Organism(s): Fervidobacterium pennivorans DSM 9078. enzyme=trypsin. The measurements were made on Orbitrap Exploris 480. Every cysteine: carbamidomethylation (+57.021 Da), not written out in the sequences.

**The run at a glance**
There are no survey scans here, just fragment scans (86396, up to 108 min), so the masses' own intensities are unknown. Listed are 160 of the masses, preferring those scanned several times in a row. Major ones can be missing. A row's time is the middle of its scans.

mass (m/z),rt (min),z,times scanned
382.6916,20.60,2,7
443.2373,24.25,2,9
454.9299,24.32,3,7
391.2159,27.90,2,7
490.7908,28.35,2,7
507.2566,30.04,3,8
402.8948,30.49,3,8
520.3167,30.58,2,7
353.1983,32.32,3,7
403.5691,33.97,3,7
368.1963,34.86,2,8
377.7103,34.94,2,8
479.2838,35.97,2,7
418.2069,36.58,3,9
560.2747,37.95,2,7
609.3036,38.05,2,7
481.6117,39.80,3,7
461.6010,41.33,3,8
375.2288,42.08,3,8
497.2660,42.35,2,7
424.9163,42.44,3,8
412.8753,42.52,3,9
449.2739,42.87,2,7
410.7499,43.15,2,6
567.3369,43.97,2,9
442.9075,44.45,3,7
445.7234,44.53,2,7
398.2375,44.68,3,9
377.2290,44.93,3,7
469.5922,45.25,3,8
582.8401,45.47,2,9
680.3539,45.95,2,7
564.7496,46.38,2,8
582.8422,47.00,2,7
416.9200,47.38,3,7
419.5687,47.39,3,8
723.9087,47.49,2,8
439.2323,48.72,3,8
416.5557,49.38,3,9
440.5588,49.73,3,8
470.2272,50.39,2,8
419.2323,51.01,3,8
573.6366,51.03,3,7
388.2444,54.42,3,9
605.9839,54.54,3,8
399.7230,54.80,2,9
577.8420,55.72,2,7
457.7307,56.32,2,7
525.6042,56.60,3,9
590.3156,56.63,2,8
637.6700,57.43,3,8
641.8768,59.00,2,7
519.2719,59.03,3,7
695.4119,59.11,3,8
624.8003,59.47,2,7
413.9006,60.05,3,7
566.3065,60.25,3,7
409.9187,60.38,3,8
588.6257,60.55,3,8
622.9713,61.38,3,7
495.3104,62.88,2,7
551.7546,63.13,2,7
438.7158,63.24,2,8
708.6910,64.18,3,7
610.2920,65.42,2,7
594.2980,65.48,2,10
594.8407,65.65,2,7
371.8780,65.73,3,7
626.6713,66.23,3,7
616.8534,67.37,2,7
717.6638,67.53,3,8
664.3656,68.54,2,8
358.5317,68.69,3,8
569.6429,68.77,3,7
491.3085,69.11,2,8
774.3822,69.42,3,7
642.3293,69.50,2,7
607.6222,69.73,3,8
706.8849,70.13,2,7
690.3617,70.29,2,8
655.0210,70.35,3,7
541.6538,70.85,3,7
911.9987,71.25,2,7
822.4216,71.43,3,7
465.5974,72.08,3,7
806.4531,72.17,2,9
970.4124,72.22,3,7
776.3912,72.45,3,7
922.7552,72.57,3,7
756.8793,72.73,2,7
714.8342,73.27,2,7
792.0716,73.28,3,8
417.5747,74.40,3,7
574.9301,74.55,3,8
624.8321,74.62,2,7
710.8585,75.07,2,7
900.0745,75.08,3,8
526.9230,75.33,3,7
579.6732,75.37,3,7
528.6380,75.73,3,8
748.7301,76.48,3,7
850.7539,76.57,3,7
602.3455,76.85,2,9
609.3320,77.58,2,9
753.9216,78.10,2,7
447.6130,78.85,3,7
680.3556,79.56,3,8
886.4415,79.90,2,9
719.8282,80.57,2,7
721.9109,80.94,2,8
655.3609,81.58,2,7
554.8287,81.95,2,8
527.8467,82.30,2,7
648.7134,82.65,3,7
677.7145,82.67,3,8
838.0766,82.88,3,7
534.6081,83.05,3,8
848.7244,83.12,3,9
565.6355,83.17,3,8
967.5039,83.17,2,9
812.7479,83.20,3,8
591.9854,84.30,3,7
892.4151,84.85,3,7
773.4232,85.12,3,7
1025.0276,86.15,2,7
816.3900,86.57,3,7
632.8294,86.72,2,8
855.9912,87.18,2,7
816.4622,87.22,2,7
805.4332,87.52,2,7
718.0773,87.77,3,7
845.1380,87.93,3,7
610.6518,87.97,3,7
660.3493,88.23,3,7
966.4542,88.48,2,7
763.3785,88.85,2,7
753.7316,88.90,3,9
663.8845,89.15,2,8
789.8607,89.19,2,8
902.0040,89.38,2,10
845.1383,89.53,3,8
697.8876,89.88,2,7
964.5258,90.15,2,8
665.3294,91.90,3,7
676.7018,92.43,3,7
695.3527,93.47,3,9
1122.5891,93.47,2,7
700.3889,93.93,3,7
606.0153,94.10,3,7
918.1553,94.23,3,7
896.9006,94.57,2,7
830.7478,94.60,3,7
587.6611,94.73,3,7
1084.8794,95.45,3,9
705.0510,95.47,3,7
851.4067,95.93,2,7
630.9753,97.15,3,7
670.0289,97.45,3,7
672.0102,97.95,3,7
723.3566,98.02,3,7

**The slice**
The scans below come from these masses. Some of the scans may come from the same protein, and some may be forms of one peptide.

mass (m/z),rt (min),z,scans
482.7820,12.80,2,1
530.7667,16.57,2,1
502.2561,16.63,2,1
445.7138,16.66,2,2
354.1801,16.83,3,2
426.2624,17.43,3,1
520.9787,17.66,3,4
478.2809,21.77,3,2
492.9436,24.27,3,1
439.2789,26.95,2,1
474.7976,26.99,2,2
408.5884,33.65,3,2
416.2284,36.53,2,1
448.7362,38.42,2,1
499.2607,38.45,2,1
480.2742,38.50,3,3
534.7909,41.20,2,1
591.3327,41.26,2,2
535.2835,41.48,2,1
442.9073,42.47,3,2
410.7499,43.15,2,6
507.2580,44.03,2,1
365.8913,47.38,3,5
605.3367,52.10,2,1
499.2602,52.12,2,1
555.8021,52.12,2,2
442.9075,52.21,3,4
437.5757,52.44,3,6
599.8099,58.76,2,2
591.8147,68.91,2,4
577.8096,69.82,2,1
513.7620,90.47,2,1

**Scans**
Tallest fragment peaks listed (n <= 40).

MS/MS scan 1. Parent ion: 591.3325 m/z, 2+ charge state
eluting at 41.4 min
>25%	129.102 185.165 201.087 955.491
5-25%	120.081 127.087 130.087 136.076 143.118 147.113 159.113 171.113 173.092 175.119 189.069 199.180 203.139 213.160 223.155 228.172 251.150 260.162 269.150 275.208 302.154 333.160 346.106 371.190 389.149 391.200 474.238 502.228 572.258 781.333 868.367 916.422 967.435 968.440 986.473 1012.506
Best hit: IIGMSYEIKK (0.80) / none of these (0.20)
Assigned peaks:
129.102: y1-H2O+
130.087: y1-NH3+
136.076: immonium Y
147.113: y1+
199.180: a2+
275.208: y2+
955.491: y8+

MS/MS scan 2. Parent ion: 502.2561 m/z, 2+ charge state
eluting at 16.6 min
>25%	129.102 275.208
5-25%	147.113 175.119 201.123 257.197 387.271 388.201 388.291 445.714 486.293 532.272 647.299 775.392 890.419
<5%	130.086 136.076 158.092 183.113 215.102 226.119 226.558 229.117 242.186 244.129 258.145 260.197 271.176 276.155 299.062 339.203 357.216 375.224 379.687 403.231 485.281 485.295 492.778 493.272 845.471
Best hit: IDKDEVER (0.99)
Assigned peaks:
158.092: y1-NH3+
175.119: y1+
201.123: a2+
229.117: b2+
339.203: b3-H2O+
357.216: b3+
379.687: y6-NH3++
388.201: y6++
403.231: y3+
445.714: y7++
532.272: y4+
647.299: y5+
775.392: y6+
890.419: y7+

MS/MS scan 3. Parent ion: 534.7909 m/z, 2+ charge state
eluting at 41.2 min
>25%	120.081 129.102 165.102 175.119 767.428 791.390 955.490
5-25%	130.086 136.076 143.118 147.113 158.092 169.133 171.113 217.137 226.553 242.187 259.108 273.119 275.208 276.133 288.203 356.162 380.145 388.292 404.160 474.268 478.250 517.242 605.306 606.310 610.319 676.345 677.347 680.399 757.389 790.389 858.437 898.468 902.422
Best hit: IGMSYEIKK (0.99)
Assigned peaks:
129.102: y1-H2O+
130.086: y1-NH3+
136.076: immonium Y
143.118: a2+
147.113: y1+
171.113: b2+
275.208: y2+
380.145: internal SYE
388.292: y3+
478.250: y8++
680.399: y5+
767.428: y6+
898.468: y7+
955.490: y8+

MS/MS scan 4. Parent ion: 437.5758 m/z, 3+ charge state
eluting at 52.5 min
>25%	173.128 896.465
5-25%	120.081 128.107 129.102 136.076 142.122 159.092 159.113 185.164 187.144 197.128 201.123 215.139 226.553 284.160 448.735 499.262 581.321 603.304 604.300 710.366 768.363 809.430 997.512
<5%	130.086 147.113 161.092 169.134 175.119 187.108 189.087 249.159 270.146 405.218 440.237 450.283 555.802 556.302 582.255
Best hit: TVITSVEMFRK (0.99)
Assigned peaks:
120.081: immonium F
129.102: y1-H2O+
130.086: y1-NH3+
147.113: y1+
159.113: internal SV-CO
161.092: internal TS-CO
173.128: a2+
187.108: internal SV
187.144: internal IT-CO
189.087: internal TS
197.128: internal IT-H2O
201.123: b2+
215.139: internal IT
405.218: y6++
448.735: y7++
450.283: y3+
499.262: y8++
555.802: y9++
556.302: y9++ isotope
581.321: y4+
710.366: y5+
809.430: y6+
896.465: y7+
997.512: y8+

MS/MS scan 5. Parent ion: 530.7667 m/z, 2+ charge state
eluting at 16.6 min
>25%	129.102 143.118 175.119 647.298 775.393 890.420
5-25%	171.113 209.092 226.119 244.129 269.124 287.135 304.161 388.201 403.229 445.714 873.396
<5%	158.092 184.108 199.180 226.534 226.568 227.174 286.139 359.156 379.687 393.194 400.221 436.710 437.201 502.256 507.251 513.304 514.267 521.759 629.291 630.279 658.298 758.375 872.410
Against scan 2, the neutral mass is about 57.02 Da heavier. Recurring here: that scan's y1+, y3+, y5+, y6+, y6++, y7+ and y7++. Moved by the same mass: that scan's b2+ to 286.139 (b3+ here).
Best hit: GIDKDEVER (0.99)
Assigned peaks:
143.118: a2+
158.092: y1-NH3+
171.113: b2+
175.119: y1+
244.129: internal DK
286.139: b3+
287.135: y2-NH3+
304.161: y2+
359.156: internal DKD
379.687: y6-NH3++
388.201: y6++
403.229: y3+
436.710: y7-H2O++
437.201: y7-NH3++
445.714: y7++
502.256: y8++
521.759: p-H2O++
629.291: y5-H2O+
647.298: y5+
658.298: b6+
775.393: y6+
872.410: y7-H2O+
873.396: y7-NH3+
890.420: y7+

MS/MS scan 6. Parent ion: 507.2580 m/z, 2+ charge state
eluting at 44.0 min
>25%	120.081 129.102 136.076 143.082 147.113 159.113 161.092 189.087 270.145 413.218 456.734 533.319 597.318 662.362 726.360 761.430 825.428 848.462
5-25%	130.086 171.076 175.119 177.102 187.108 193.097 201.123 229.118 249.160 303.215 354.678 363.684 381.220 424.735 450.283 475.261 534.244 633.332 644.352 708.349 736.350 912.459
Best hit: TSVEM[Oxidation]FRK (0.99)
Assigned peaks:
120.081: immonium F
129.102: y1-H2O+
130.086: y1-NH3+
147.113: y1+
159.113: internal SV-CO
161.092: a2+
171.076: b2-H2O+
187.108: internal SV
189.087: b2+
201.123: internal VE-CO
229.118: internal VE
270.145: b3-H2O+
303.215: y2+
354.678: y5-H2O++
363.684: y5++
381.220: y6-CH4SO++
413.218: y6++
424.735: y7-CH4SO++
450.283: y3+
456.734: y7++
475.261: p-CH4SO++
533.319: y4-CH4SO+
597.318: y4+
662.362: y5-CH4SO+
708.349: y5-H2O+
726.360: y5+
761.430: y6-CH4SO+
825.428: y6+
848.462: y7-CH4SO+
912.459: y7+

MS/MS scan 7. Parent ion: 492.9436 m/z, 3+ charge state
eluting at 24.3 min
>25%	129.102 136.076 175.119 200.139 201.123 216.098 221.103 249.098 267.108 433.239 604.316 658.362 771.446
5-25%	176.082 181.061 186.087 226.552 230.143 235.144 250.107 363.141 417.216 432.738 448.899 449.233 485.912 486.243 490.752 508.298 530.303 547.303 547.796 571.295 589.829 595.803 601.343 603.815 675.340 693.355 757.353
Best hit: ANIYVLKKEEGGR (0.99)
Assigned peaks:
136.076: immonium Y
175.119: y1+
186.087: b2+
508.298: y9++
589.829: y10++
675.340: y6+
Probably mixed in: SQLGAIQNR (2+, m/z 493.77): b2+ 216.098, y3+ 417.216, y4+ 530.303, y5+ 601.343, y6+ 658.362, y7+ 771.446

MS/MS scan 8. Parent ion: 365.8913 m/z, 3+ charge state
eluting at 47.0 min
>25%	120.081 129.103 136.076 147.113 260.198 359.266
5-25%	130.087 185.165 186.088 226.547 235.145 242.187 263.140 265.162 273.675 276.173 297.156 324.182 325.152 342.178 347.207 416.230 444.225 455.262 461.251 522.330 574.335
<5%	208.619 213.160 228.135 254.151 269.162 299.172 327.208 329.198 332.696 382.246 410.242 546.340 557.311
Best hit: FKANIYVLK (0.99)
Assigned peaks:
120.081: immonium F
129.103: y1-H2O+
130.087: y1-NH3+
136.076: immonium Y
147.113: y1+
185.165: internal VL-CO
186.088: internal AN
213.160: internal VL
228.135: internal NI
235.145: internal YV-CO
242.187: y2-H2O+
260.198: y2+
263.140: internal YV
276.173: b2+
299.172: internal ANI
329.198: b3-H2O+
347.207: b3+
359.266: y3+
444.225: b4-NH3+
461.251: b4+
522.330: y4+
546.340: a5+
557.311: b5-NH3+
574.335: b5+

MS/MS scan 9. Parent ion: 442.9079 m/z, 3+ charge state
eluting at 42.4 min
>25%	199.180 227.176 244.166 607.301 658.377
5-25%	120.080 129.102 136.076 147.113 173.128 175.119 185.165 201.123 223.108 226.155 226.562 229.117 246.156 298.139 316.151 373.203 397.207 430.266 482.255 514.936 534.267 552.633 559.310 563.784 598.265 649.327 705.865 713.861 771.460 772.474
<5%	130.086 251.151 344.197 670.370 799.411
Best hit: KTVITSVEM[Oxidation]FR (0.50) / none of these (0.50)
Assigned peaks:
120.080: immonium F
175.119: y1+
534.267: y4-CH4SO+
598.265: y4+
Probably mixed in: LLVESVPK (2+, m/z 442.78): y1+ 147.113, b2+ 227.176, y2+ 244.166, y4+ 430.266, y5+ 559.310, y6+ 658.377, y7+ 771.460

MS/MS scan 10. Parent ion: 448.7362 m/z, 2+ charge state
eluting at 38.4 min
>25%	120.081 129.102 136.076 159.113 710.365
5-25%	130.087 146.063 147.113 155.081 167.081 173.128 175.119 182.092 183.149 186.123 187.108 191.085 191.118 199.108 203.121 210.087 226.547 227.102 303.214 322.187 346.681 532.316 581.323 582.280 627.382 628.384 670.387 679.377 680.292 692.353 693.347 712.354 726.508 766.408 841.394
Compared with scan 4, the neutral mass is about 414.25 Da lighter. The peaks in common include scan 4's y1+, y4+ and y5+.
Best hit: SVEMFRK (0.95)
Assigned peaks:
120.081: immonium F
129.102: y1-H2O+
130.087: y1-NH3+
147.113: y1+
159.113: a2+
187.108: b2+
303.214: y2+
346.681: y5-H2O++
581.323: y4+
692.353: y5-H2O+
710.365: y5+

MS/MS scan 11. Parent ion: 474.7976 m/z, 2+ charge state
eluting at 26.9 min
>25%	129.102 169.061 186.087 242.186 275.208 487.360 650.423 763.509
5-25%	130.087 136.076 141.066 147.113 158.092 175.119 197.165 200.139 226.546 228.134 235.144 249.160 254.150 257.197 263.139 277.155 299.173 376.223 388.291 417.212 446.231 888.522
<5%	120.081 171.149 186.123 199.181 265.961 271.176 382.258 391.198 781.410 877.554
Best hit: ANIYVLKK (0.99)
Assigned peaks:
129.102: y1-H2O+
130.087: y1-NH3+
136.076: immonium Y
147.113: y1+
158.092: a2+
169.061: b2-NH3+
186.087: b2+
200.139: internal NI-CO
228.134: internal NI
235.144: internal YV-CO
242.186: internal LK
249.160: internal IY-CO
257.197: y2-H2O+
263.139: internal YV
271.176: a3+
275.208: y2+
277.155: internal IY
299.173: b3+
376.223: internal IYV
382.258: y6++
388.291: y3+
391.198: internal NIY
487.360: y4+
650.423: y5+
763.509: y6+
877.554: y7+

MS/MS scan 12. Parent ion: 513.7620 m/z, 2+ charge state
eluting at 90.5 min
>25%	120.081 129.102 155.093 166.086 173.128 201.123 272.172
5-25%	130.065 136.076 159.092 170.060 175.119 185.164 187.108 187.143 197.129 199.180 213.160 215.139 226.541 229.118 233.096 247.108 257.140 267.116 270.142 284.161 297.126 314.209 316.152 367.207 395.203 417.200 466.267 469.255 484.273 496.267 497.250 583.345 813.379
Against scan 4, this peptide measures about 284.20 Da lighter. The peaks in common include scan 4's b2+. Shifted by that mass: scan 4's y3+ to 166.086 (y1+ here), y4+ to 297.126 (y2+ here).
Best hit: TVITSVEMF (0.98)
Assigned peaks:
120.081: immonium F
166.086: y1+
173.128: a2+
185.164: internal VI-CO
187.108: internal SV
187.143: internal IT-CO
197.129: internal IT-H2O
201.123: b2+
213.160: internal VI
215.139: internal IT
229.118: internal VE
297.126: y2+
314.209: b3+
316.152: internal SVE
417.200: internal TSVE
484.273: b5-H2O+
583.345: b6-H2O+

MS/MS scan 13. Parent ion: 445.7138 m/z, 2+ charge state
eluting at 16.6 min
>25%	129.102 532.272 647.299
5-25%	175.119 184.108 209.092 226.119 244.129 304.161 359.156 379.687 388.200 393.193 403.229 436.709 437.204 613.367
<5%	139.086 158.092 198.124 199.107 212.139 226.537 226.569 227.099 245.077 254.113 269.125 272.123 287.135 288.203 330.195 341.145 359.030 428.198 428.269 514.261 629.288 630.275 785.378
Against scan 2, this peptide measures about 113.08 Da lighter. Shared peaks include scan 2's y1+, y3+, y4+, y5+ and y6++. Moved by the same mass: scan 2's b3+ to 244.129 (b2+ here).
Best hit: DKDEVER (0.99)
Assigned peaks:
158.092: y1-NH3+
175.119: y1+
226.119: b2-H2O+
227.099: b2-NH3+
244.129: b2+
245.077: internal DE
287.135: y2-NH3+
304.161: y2+
341.145: b3-H2O+
359.156: b3+
379.687: y6-NH3++
388.200: y6++
403.229: y3+
436.709: p-H2O++
437.204: p-NH3++
514.261: y4-H2O+
532.272: y4+
629.288: y5-H2O+
630.275: y5-NH3+
647.299: y5+

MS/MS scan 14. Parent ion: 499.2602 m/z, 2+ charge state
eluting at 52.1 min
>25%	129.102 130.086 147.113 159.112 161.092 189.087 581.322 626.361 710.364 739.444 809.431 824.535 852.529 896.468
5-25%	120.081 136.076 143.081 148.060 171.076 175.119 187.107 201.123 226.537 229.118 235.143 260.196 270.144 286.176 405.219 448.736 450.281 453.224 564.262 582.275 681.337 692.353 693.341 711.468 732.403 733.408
Against scan 6, this peptide measures about 16.00 Da lighter. The peaks in common include scan 6's b2+, y1+ and y3+. Shifted by that mass, divided by the ion's charge: scan 6's y4+ to 581.322, y5+ to 710.364, y6+ to 809.431, y6++ to 405.219, y7+ to 896.468.
Best hit: TSVEMFRK (0.99)
Assigned peaks:
120.081: immonium F
129.102: y1-H2O+
130.086: y1-NH3+
147.113: y1+
159.112: internal SV-CO
161.092: a2+
171.076: b2-H2O+
187.107: internal SV
189.087: b2+
201.123: internal VE-CO
229.118: internal VE
270.144: b3-H2O+
405.219: y6++
448.736: y7++
450.281: y3+
564.262: internal EMFR
581.322: y4+
692.353: y5-H2O+
693.341: y5-NH3+
710.364: y5+
809.431: y6+
896.468: y7+

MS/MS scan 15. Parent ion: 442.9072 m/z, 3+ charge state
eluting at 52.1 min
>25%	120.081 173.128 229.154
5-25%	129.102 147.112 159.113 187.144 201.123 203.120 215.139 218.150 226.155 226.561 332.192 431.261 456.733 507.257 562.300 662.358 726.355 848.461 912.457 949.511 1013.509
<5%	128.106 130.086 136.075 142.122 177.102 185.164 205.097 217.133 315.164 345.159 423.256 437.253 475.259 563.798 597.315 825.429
Relative to scan 4, this peptide measures about 15.99 Da heavier. Shared peaks include that scan's b2+ and y1+. Moved by the same mass, divided by the ion's charge: that scan's y4+ to 597.315, y5+ to 726.355, y6+ to 825.429, y7+ to 912.457, y7++ to 456.733.
Best hit: TVITSVEM[Oxidation]FRK (0.99)
Assigned peaks:
120.081: immonium F
129.102: y1-H2O+
130.086: y1-NH3+
147.112: y1+
173.128: a2+
187.144: internal IT-CO
201.123: b2+
215.139: internal IT
217.133: y3-NH3++
456.733: y7++
475.259: y8-CH4SO++
507.257: y8++
563.798: y9++
597.315: y4+
662.358: y5-CH4SO+
726.355: y5+
825.429: y6+
848.461: y7-CH4SO+
912.457: y7+
949.511: y8-CH4SO+
1013.509: y8+

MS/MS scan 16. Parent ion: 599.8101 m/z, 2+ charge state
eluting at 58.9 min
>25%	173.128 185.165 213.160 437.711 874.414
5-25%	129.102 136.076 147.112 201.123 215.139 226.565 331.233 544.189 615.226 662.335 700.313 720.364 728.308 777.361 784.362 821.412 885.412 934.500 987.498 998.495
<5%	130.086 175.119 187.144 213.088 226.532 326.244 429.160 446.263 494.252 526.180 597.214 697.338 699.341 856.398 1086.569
Against scan 15, this peptide measures about 128.09 Da lighter. The peaks in common include scan 15's b2+. Shifted by that mass: scan 15's y6+ to 697.338 (y5+ here), y7+ to 784.362 (y6+ here), y8+ to 885.412 (y7+ here).
Best hit: TVITSVEM[Oxidation]FR (0.99)
Assigned peaks:
173.128: a2+
175.119: y1+
201.123: b2+
697.338: y5+
720.364: y6-CH4SO+
784.362: y6+
821.412: y7-CH4SO+
885.412: y7+
934.500: y8-CH4SO+
998.495: y8+
Probably mixed in: IVIPDSEDALK (2+, m/z 600.33): y1+ 147.112, b2+ 213.160, b3+ 326.244, y3+ 331.233, y4+ 446.263, y6+ 662.335, y7+ 777.361, y8+ 874.414, y9+ 987.498, y10+ 1086.569

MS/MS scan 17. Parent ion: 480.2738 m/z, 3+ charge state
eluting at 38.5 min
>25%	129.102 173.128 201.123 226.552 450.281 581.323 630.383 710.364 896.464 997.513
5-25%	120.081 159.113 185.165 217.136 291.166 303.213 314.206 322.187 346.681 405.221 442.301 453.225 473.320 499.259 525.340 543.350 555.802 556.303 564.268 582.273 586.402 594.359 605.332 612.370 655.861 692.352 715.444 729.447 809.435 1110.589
Compared with scan 4, this peptide measures about 128.09 Da heavier. Recurring here: scan 4's y4+, y5+, y6+, y6++, y7+, y8+, y8++ and y9++.
Best hit: KTVITSVEMFRK (0.99)
Assigned peaks:
120.081: immonium F
129.102: y1-H2O+
173.128: internal TV-CO
201.123: internal TV
291.166: y4++
303.213: y2+
314.206: internal TVI
346.681: y5-H2O++
405.221: y6++
442.301: b4+
450.281: y3+
499.259: y8++
525.340: b5-H2O+
543.350: b5+
555.802: y9++
581.323: y4+
605.332: y10++
612.370: b6-H2O+
630.383: b6+
655.861: y11++
692.352: y5-H2O+
710.364: y5+
729.447: b7+
809.435: y6+
896.464: y7+
997.513: y8+
1110.589: y9+

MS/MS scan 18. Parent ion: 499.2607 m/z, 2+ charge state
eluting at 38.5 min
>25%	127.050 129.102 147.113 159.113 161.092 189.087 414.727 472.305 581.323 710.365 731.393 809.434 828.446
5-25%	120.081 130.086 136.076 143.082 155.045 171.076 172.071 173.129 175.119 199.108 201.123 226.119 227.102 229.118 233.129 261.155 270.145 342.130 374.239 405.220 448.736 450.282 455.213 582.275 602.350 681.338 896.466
The same precursor as scan 14, but 14 min earlier. Shared peaks include that scan's y1+, y3+, y4+, y5+, y6+, y6++, y7+ and y7++.
Best hit: TSVEMFRK (0.99)
Assigned peaks:
120.081: immonium F
129.102: y1-H2O+
130.086: y1-NH3+
147.113: y1+
161.092: a2+
171.076: b2-H2O+
189.087: b2+
201.123: internal VE-CO
229.118: internal VE
270.145: b3-H2O+
405.220: y6++
448.736: y7++
450.282: y3+
581.323: y4+
710.365: y5+
809.434: y6+
896.466: y7+

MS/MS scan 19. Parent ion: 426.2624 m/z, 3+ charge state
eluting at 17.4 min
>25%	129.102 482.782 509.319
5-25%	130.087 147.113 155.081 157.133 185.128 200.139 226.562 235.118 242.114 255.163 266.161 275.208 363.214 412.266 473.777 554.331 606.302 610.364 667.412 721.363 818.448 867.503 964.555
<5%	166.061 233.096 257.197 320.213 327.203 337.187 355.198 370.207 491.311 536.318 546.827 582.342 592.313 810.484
Best hit: LAKPGSITPHKK (0.99)
Assigned peaks:
129.102: y1-H2O+
130.087: y1-NH3+
147.113: y1+
155.081: internal PG
157.133: a2+
185.128: b2+
200.139: internal AK
235.118: internal PH
242.114: internal PGS
255.163: y4++
257.197: y2-H2O+
266.161: internal HK
275.208: y2+
355.198: internal PGSI
363.214: internal PHK
370.207: internal KPGS
412.266: y3+
473.777: y9-H2O++
482.782: y9++
491.311: y4-H2O+
509.319: y4+
536.318: b6-H2O+
546.827: y10++
554.331: b6+
610.364: y5+
667.412: b7+
810.484: y7+
867.503: y8+
964.555: y9+

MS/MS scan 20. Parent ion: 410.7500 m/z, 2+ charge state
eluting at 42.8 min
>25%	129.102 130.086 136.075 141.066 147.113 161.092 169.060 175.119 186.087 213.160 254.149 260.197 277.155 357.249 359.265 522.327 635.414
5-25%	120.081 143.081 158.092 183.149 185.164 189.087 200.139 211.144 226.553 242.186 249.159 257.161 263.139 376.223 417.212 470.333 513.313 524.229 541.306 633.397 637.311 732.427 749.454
Against scan 11, this peptide measures about 128.10 Da lighter. The peaks in common include scan 11's b2+ and y1+. Moved by the same mass: that scan's y3+ to 260.197 (y2+ here), y4+ to 359.265 (y3+ here), y5+ to 522.327 (y4+ here), y6+ to 635.414 (y5+ here), y7+ to 749.454 (y6+ here).
Best hit: ANIYVLK (0.99)
Assigned peaks:
129.102: y1-H2O+
130.086: y1-NH3+
136.075: immonium Y
147.113: y1+
158.092: a2+
169.060: b2-NH3+
185.164: internal VL-CO
186.087: b2+
213.160: internal VL
242.186: y2-H2O+
249.159: internal IY-CO
260.197: y2+
263.139: internal YV
277.155: internal IY
359.265: y3+
376.223: internal IYV
522.327: y4+
635.414: y5+
732.427: y6-NH3+
749.454: y6+

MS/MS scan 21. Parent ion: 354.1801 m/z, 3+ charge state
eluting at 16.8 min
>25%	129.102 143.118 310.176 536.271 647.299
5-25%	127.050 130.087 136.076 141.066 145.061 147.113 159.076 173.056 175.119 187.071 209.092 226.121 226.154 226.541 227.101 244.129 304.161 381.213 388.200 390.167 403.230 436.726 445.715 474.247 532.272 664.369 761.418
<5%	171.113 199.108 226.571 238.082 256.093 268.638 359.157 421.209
The same neutral mass as scan 5, in a different charge state and at about the same time. The peaks in common include that scan's b2+, y1+, y2+, y3+, y5+, y6++ and y7++.
Best hit: GIDKDEVER (0.99)
Assigned peaks:
143.118: a2+
171.113: b2+
175.119: y1+
199.108: b4-NH3++
304.161: y2+
359.157: internal DKD
388.200: y6++
403.230: y3+
445.715: y7++
532.272: y4+
647.299: y5+

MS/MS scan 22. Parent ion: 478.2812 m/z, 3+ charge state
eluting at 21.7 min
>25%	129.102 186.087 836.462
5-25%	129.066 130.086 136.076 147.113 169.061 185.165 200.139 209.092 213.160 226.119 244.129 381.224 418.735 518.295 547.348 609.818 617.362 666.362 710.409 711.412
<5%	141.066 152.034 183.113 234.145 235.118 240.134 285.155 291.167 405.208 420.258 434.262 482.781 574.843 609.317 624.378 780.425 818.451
Best hit: GQVLAKPGSITPHK (0.99)
Assigned peaks:
129.102: y1-H2O+
130.086: y1-NH3+
147.113: y1+
169.061: b2-NH3+
186.087: b2+
285.155: b3+
381.224: y3+
418.735: y8++
482.781: y9++
574.843: y11++
624.378: y12++
818.451: y8-H2O+
836.462: y8+

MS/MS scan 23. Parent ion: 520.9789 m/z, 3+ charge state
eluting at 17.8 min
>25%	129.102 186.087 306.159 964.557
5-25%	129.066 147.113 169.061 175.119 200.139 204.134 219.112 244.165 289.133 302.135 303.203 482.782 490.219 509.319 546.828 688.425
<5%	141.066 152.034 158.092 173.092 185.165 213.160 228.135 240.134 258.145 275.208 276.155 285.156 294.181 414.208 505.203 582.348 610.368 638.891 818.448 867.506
Relative to scan 22, the neutral mass is about 128.09 Da heavier. The peaks in common include that scan's b2+, b3+ and y1+. Moved by the same mass, divided by the ion's charge: scan 22's y3+ to 509.319 (y4+ here), y8+ to 964.557 (y9+ here), y8++ to 482.782 (y9++ here), y9++ to 546.828 (y10++ here), y11++ to 638.891 (y12++ here).
Best hit: GQVLAKPGSITPHKK (0.99)
Assigned peaks:
129.102: y1-H2O+
147.113: y1+
158.092: a2+
169.061: b2-NH3+
186.087: b2+
240.134: internal GSI-H2O
258.145: internal GSI
275.208: y2+
285.156: b3+
482.782: y9++
509.319: y4+
546.828: y10++
582.348: y11++
610.368: y5+
638.891: y12++
688.425: y13++
867.506: y8+
964.557: y9+

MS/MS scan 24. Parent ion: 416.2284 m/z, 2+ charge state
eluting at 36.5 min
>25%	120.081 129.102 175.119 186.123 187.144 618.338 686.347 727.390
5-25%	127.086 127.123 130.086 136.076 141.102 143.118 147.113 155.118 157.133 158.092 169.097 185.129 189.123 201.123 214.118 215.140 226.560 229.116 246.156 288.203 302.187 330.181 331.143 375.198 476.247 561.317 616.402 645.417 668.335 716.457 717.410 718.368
Best hit: NVGCLLR (0.98)
Assigned peaks:
158.092: y1-NH3+
175.119: y1+
186.123: a2+
214.118: b2+
288.203: y2+
331.143: internal GCL
561.317: y4+
618.338: y5+
717.410: y6+

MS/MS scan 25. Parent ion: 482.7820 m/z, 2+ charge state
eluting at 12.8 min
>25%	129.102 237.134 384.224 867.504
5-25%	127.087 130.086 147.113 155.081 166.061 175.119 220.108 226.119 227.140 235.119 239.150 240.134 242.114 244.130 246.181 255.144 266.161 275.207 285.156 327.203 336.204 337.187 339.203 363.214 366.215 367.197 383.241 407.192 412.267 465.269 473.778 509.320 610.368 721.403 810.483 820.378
Relative to scan 19, the neutral mass is about 312.22 Da lighter. Shared peaks include scan 19's y1+, y2+, y3+, y4+, y5+, y7+ and y8+. Moved by the same mass: that scan's b6+ to 242.114 (b3+ here).
Best hit: PGSITPHKK (0.99)
Assigned peaks:
127.087: a2+
129.102: y1-H2O+
130.086: y1-NH3+
147.113: y1+
155.081: b2+
242.114: b3+
275.207: y2+
337.187: b4-H2O+
363.214: internal PHK
412.267: y3+
473.778: p-H2O++
509.320: y4+
610.368: y5+
810.483: y7+
867.504: y8+

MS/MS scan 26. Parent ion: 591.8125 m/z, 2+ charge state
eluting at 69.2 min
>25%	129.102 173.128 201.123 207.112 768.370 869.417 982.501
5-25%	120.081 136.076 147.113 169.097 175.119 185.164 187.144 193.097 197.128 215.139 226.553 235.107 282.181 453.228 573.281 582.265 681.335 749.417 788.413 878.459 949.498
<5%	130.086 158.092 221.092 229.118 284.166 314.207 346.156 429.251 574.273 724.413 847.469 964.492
Compared with scan 16, the neutral mass is about 16.00 Da lighter. Recurring here: scan 16's b2+ and y1+. Moved by the same mass: that scan's y5+ to 681.335, y6+ to 768.370, y7+ to 869.417, y8+ to 982.501.
Best hit: TVITSVEMFR (0.99)
Assigned peaks:
120.081: immonium F
158.092: y1-NH3+
173.128: a2+
175.119: y1+
187.144: internal IT-CO
197.128: internal IT-H2O
201.123: b2+
215.139: internal IT
229.118: internal VE
314.207: b3+
453.228: y3+
582.265: y4+
681.335: y5+
768.370: y6+
869.417: y7+
964.492: y8-H2O+
982.501: y8+

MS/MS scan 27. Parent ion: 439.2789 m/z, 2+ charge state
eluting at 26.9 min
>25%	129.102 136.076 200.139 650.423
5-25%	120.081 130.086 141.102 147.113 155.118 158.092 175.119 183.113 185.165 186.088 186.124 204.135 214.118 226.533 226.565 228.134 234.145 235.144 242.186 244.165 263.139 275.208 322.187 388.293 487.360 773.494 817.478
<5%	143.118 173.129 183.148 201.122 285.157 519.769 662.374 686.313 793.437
Relative to scan 11, this peptide measures about 71.04 Da lighter. The peaks in common include scan 11's y1+, y2+, y3+, y4+ and y5+. Moved by the same mass: that scan's b3+ to 228.134 (b2+ here).
Best hit: NIYVLKK (0.99)
Assigned peaks:
129.102: y1-H2O+
130.086: y1-NH3+
136.076: immonium Y
147.113: y1+
200.139: a2+
228.134: b2+
275.208: y2+
388.293: y3+
487.360: y4+
650.423: y5+

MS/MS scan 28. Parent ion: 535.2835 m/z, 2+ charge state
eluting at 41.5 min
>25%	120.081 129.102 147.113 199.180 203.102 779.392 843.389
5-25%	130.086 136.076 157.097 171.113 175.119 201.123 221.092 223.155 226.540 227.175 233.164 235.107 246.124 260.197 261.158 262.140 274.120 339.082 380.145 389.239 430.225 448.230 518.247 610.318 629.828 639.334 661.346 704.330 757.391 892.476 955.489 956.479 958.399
Best hit: IIGM[Oxidation]SYEIK (0.99)
Assigned peaks:
129.102: y1-H2O+
130.086: y1-NH3+
136.076: immonium Y
147.113: y1+
199.180: a2+
227.175: b2+
260.197: y2+
380.145: internal SYE
389.239: y3+
639.334: y5+
779.392: y7-CH4SO+
843.389: y7+
892.476: y8-CH4SO+
956.479: y8+

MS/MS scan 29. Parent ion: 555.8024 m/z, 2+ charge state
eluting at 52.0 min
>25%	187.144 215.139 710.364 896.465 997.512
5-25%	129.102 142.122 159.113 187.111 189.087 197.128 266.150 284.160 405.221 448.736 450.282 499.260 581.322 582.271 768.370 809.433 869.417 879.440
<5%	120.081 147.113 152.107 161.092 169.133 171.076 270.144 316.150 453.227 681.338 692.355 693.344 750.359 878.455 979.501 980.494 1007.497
Compared with scan 18, the neutral mass is about 113.08 Da heavier. Shared peaks include scan 18's y1+, y3+, y4+, y5+, y6+, y6++, y7+ and y7++.
Best hit: ITSVEMFRK (0.99)
Assigned peaks:
120.081: immonium F
129.102: y1-H2O+
147.113: y1+
161.092: internal TS-CO
171.076: internal TS-H2O
187.144: a2+
189.087: internal TS
197.128: b2-H2O+
215.139: b2+
284.160: b3-H2O+
316.150: internal SVE
405.221: y6++
448.736: y7++
450.282: y3+
499.260: y8++
581.322: y4+
692.355: y5-H2O+
693.344: y5-NH3+
710.364: y5+
809.433: y6+
878.455: y7-H2O+
879.440: y7-NH3+
896.465: y7+
979.501: y8-H2O+
980.494: y8-NH3+
997.512: y8+

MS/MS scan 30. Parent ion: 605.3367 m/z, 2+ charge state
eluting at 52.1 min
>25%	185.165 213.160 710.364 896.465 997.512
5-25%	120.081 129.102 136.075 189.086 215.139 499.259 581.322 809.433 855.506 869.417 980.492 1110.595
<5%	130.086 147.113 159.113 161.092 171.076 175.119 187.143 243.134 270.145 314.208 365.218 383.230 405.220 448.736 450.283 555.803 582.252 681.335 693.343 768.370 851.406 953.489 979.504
Compared with scan 29, the neutral mass is about 99.07 Da heavier. Recurring here: that scan's y4+, y5+, y6+, y6++, y7+, y7++, y8+ and y8++. Moved by the same mass: that scan's b2+ to 314.208 (b3+ here).
Best hit: VITSVEMFRK (0.99)
Assigned peaks:
120.081: immonium F
129.102: y1-H2O+
130.086: y1-NH3+
147.113: y1+
161.092: internal TS-CO
171.076: internal TS-H2O
185.165: a2+
187.143: internal IT-CO
189.086: internal TS
213.160: b2+
215.139: internal IT
314.208: b3+
383.230: b4-H2O+
405.220: y6++
448.736: y7++
450.283: y3+
499.259: y8++
555.803: y9++
581.322: y4+
693.343: y5-NH3+
710.364: y5+
809.433: y6+
896.465: y7+
979.504: y8-H2O+
980.492: y8-NH3+
997.512: y8+
1110.595: y9+

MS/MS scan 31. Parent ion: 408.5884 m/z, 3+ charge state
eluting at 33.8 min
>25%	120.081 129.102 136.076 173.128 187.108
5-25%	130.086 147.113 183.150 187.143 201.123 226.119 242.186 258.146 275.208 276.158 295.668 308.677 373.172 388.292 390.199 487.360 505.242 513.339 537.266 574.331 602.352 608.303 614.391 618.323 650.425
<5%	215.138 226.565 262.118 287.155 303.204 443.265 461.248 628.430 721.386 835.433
Relative to scan 8, the neutral mass is about 128.09 Da heavier. Shared peaks include that scan's b4+, b5+ and y1+. Shifted by that mass: that scan's y2+ to 388.292 (y3+ here), y3+ to 487.360 (y4+ here), y4+ to 650.425 (y5+ here).
Best hit: FKANIYVLKK (0.99)
Assigned peaks:
120.081: immonium F
129.102: y1-H2O+
130.086: y1-NH3+
136.076: immonium Y
147.113: y1+
275.208: y2+
388.292: y3+
461.248: b4+
487.360: y4+
574.331: b5+
650.425: y5+
Probably mixed in: FDKNLAFNEK (3+, m/z 409.21): y2+ 276.158, y3+ 390.199, b4+ 505.242, y4+ 537.266, y5+ 608.303, b5+ 618.323, y6+ 721.386, y7+ 835.433

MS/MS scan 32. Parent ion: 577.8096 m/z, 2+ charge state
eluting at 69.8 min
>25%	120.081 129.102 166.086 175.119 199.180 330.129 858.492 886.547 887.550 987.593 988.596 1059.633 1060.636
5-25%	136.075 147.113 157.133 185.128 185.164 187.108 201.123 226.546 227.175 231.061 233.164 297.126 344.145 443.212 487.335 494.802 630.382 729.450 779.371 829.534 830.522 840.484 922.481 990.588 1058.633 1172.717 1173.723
Against scan 17, this peptide measures about 284.19 Da lighter. Shared peaks include scan 17's b6+ and b7+. Shifted by that mass: scan 17's y3+ to 166.086 (y1+ here), y4+ to 297.126 (y2+ here).
Best hit: KTVITSVEMF (0.85) / none of these (0.15)
Assigned peaks:
120.081: immonium F
166.086: y1+
297.126: y2+
630.382: b6+
729.450: b7+
840.484: b8-H2O+
858.492: b8+

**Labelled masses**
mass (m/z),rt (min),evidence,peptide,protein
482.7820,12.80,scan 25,PGSITPHKK,tuf
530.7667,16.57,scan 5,GIDKDEVER,tuf
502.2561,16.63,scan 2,IDKDEVER,tuf
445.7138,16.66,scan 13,DKDEVER,tuf
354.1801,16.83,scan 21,GIDKDEVER,tuf
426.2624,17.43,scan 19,LAKPGSITPHKK,tuf
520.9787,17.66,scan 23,GQVLAKPGSITPHKK,tuf
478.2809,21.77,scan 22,GQVLAKPGSITPHK,tuf
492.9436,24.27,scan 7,ANIYVLKKEEGGR,tuf
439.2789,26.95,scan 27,NIYVLKK,tuf
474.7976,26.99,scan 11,ANIYVLKK,tuf
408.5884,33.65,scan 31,FKANIYVLKK,tuf
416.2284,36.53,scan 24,NVGCLLR,tuf
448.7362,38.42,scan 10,SVEMFRK,tuf
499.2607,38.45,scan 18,TSVEMFRK,tuf
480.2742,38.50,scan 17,KTVITSVEMFRK,tuf
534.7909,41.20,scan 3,IGMSYEIKK,tuf
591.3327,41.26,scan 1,IIGMSYEIKK (uncertain),"tuf, if the peptide is right"
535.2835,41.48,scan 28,IIGM[Oxidation]SYEIK,tuf
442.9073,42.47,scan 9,KTVITSVEM[Oxidation]FR (uncertain),"tuf, if the peptide is right"
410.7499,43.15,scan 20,ANIYVLK,tuf
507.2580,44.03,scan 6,TSVEM[Oxidation]FRK,tuf
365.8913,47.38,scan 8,FKANIYVLK,tuf
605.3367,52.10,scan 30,VITSVEMFRK,tuf
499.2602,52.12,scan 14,TSVEMFRK,tuf
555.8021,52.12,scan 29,ITSVEMFRK,tuf
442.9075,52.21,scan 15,TVITSVEM[Oxidation]FRK,tuf
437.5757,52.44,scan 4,TVITSVEMFRK,tuf
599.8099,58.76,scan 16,TVITSVEM[Oxidation]FR,tuf
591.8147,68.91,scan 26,TVITSVEMFR,tuf
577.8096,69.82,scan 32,KTVITSVEMF,tuf
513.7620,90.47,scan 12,TVITSVEMF,tuf

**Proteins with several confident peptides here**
- Scans 2, 3, 4, 5, 6, 7, 8, 10, 11, 12, 13, 14, 15, 16, 17, 18, 19, 20, 21, 22, 23, 24, 25, 26, 27, 28, 29, 30, 31 and 32: 25 peptides of Elongation factor Tu (tuf, H9UD99). These scans cover residues 248-268 and 278-323 of its 399 residues. Scans 1 and 9 may belong here too.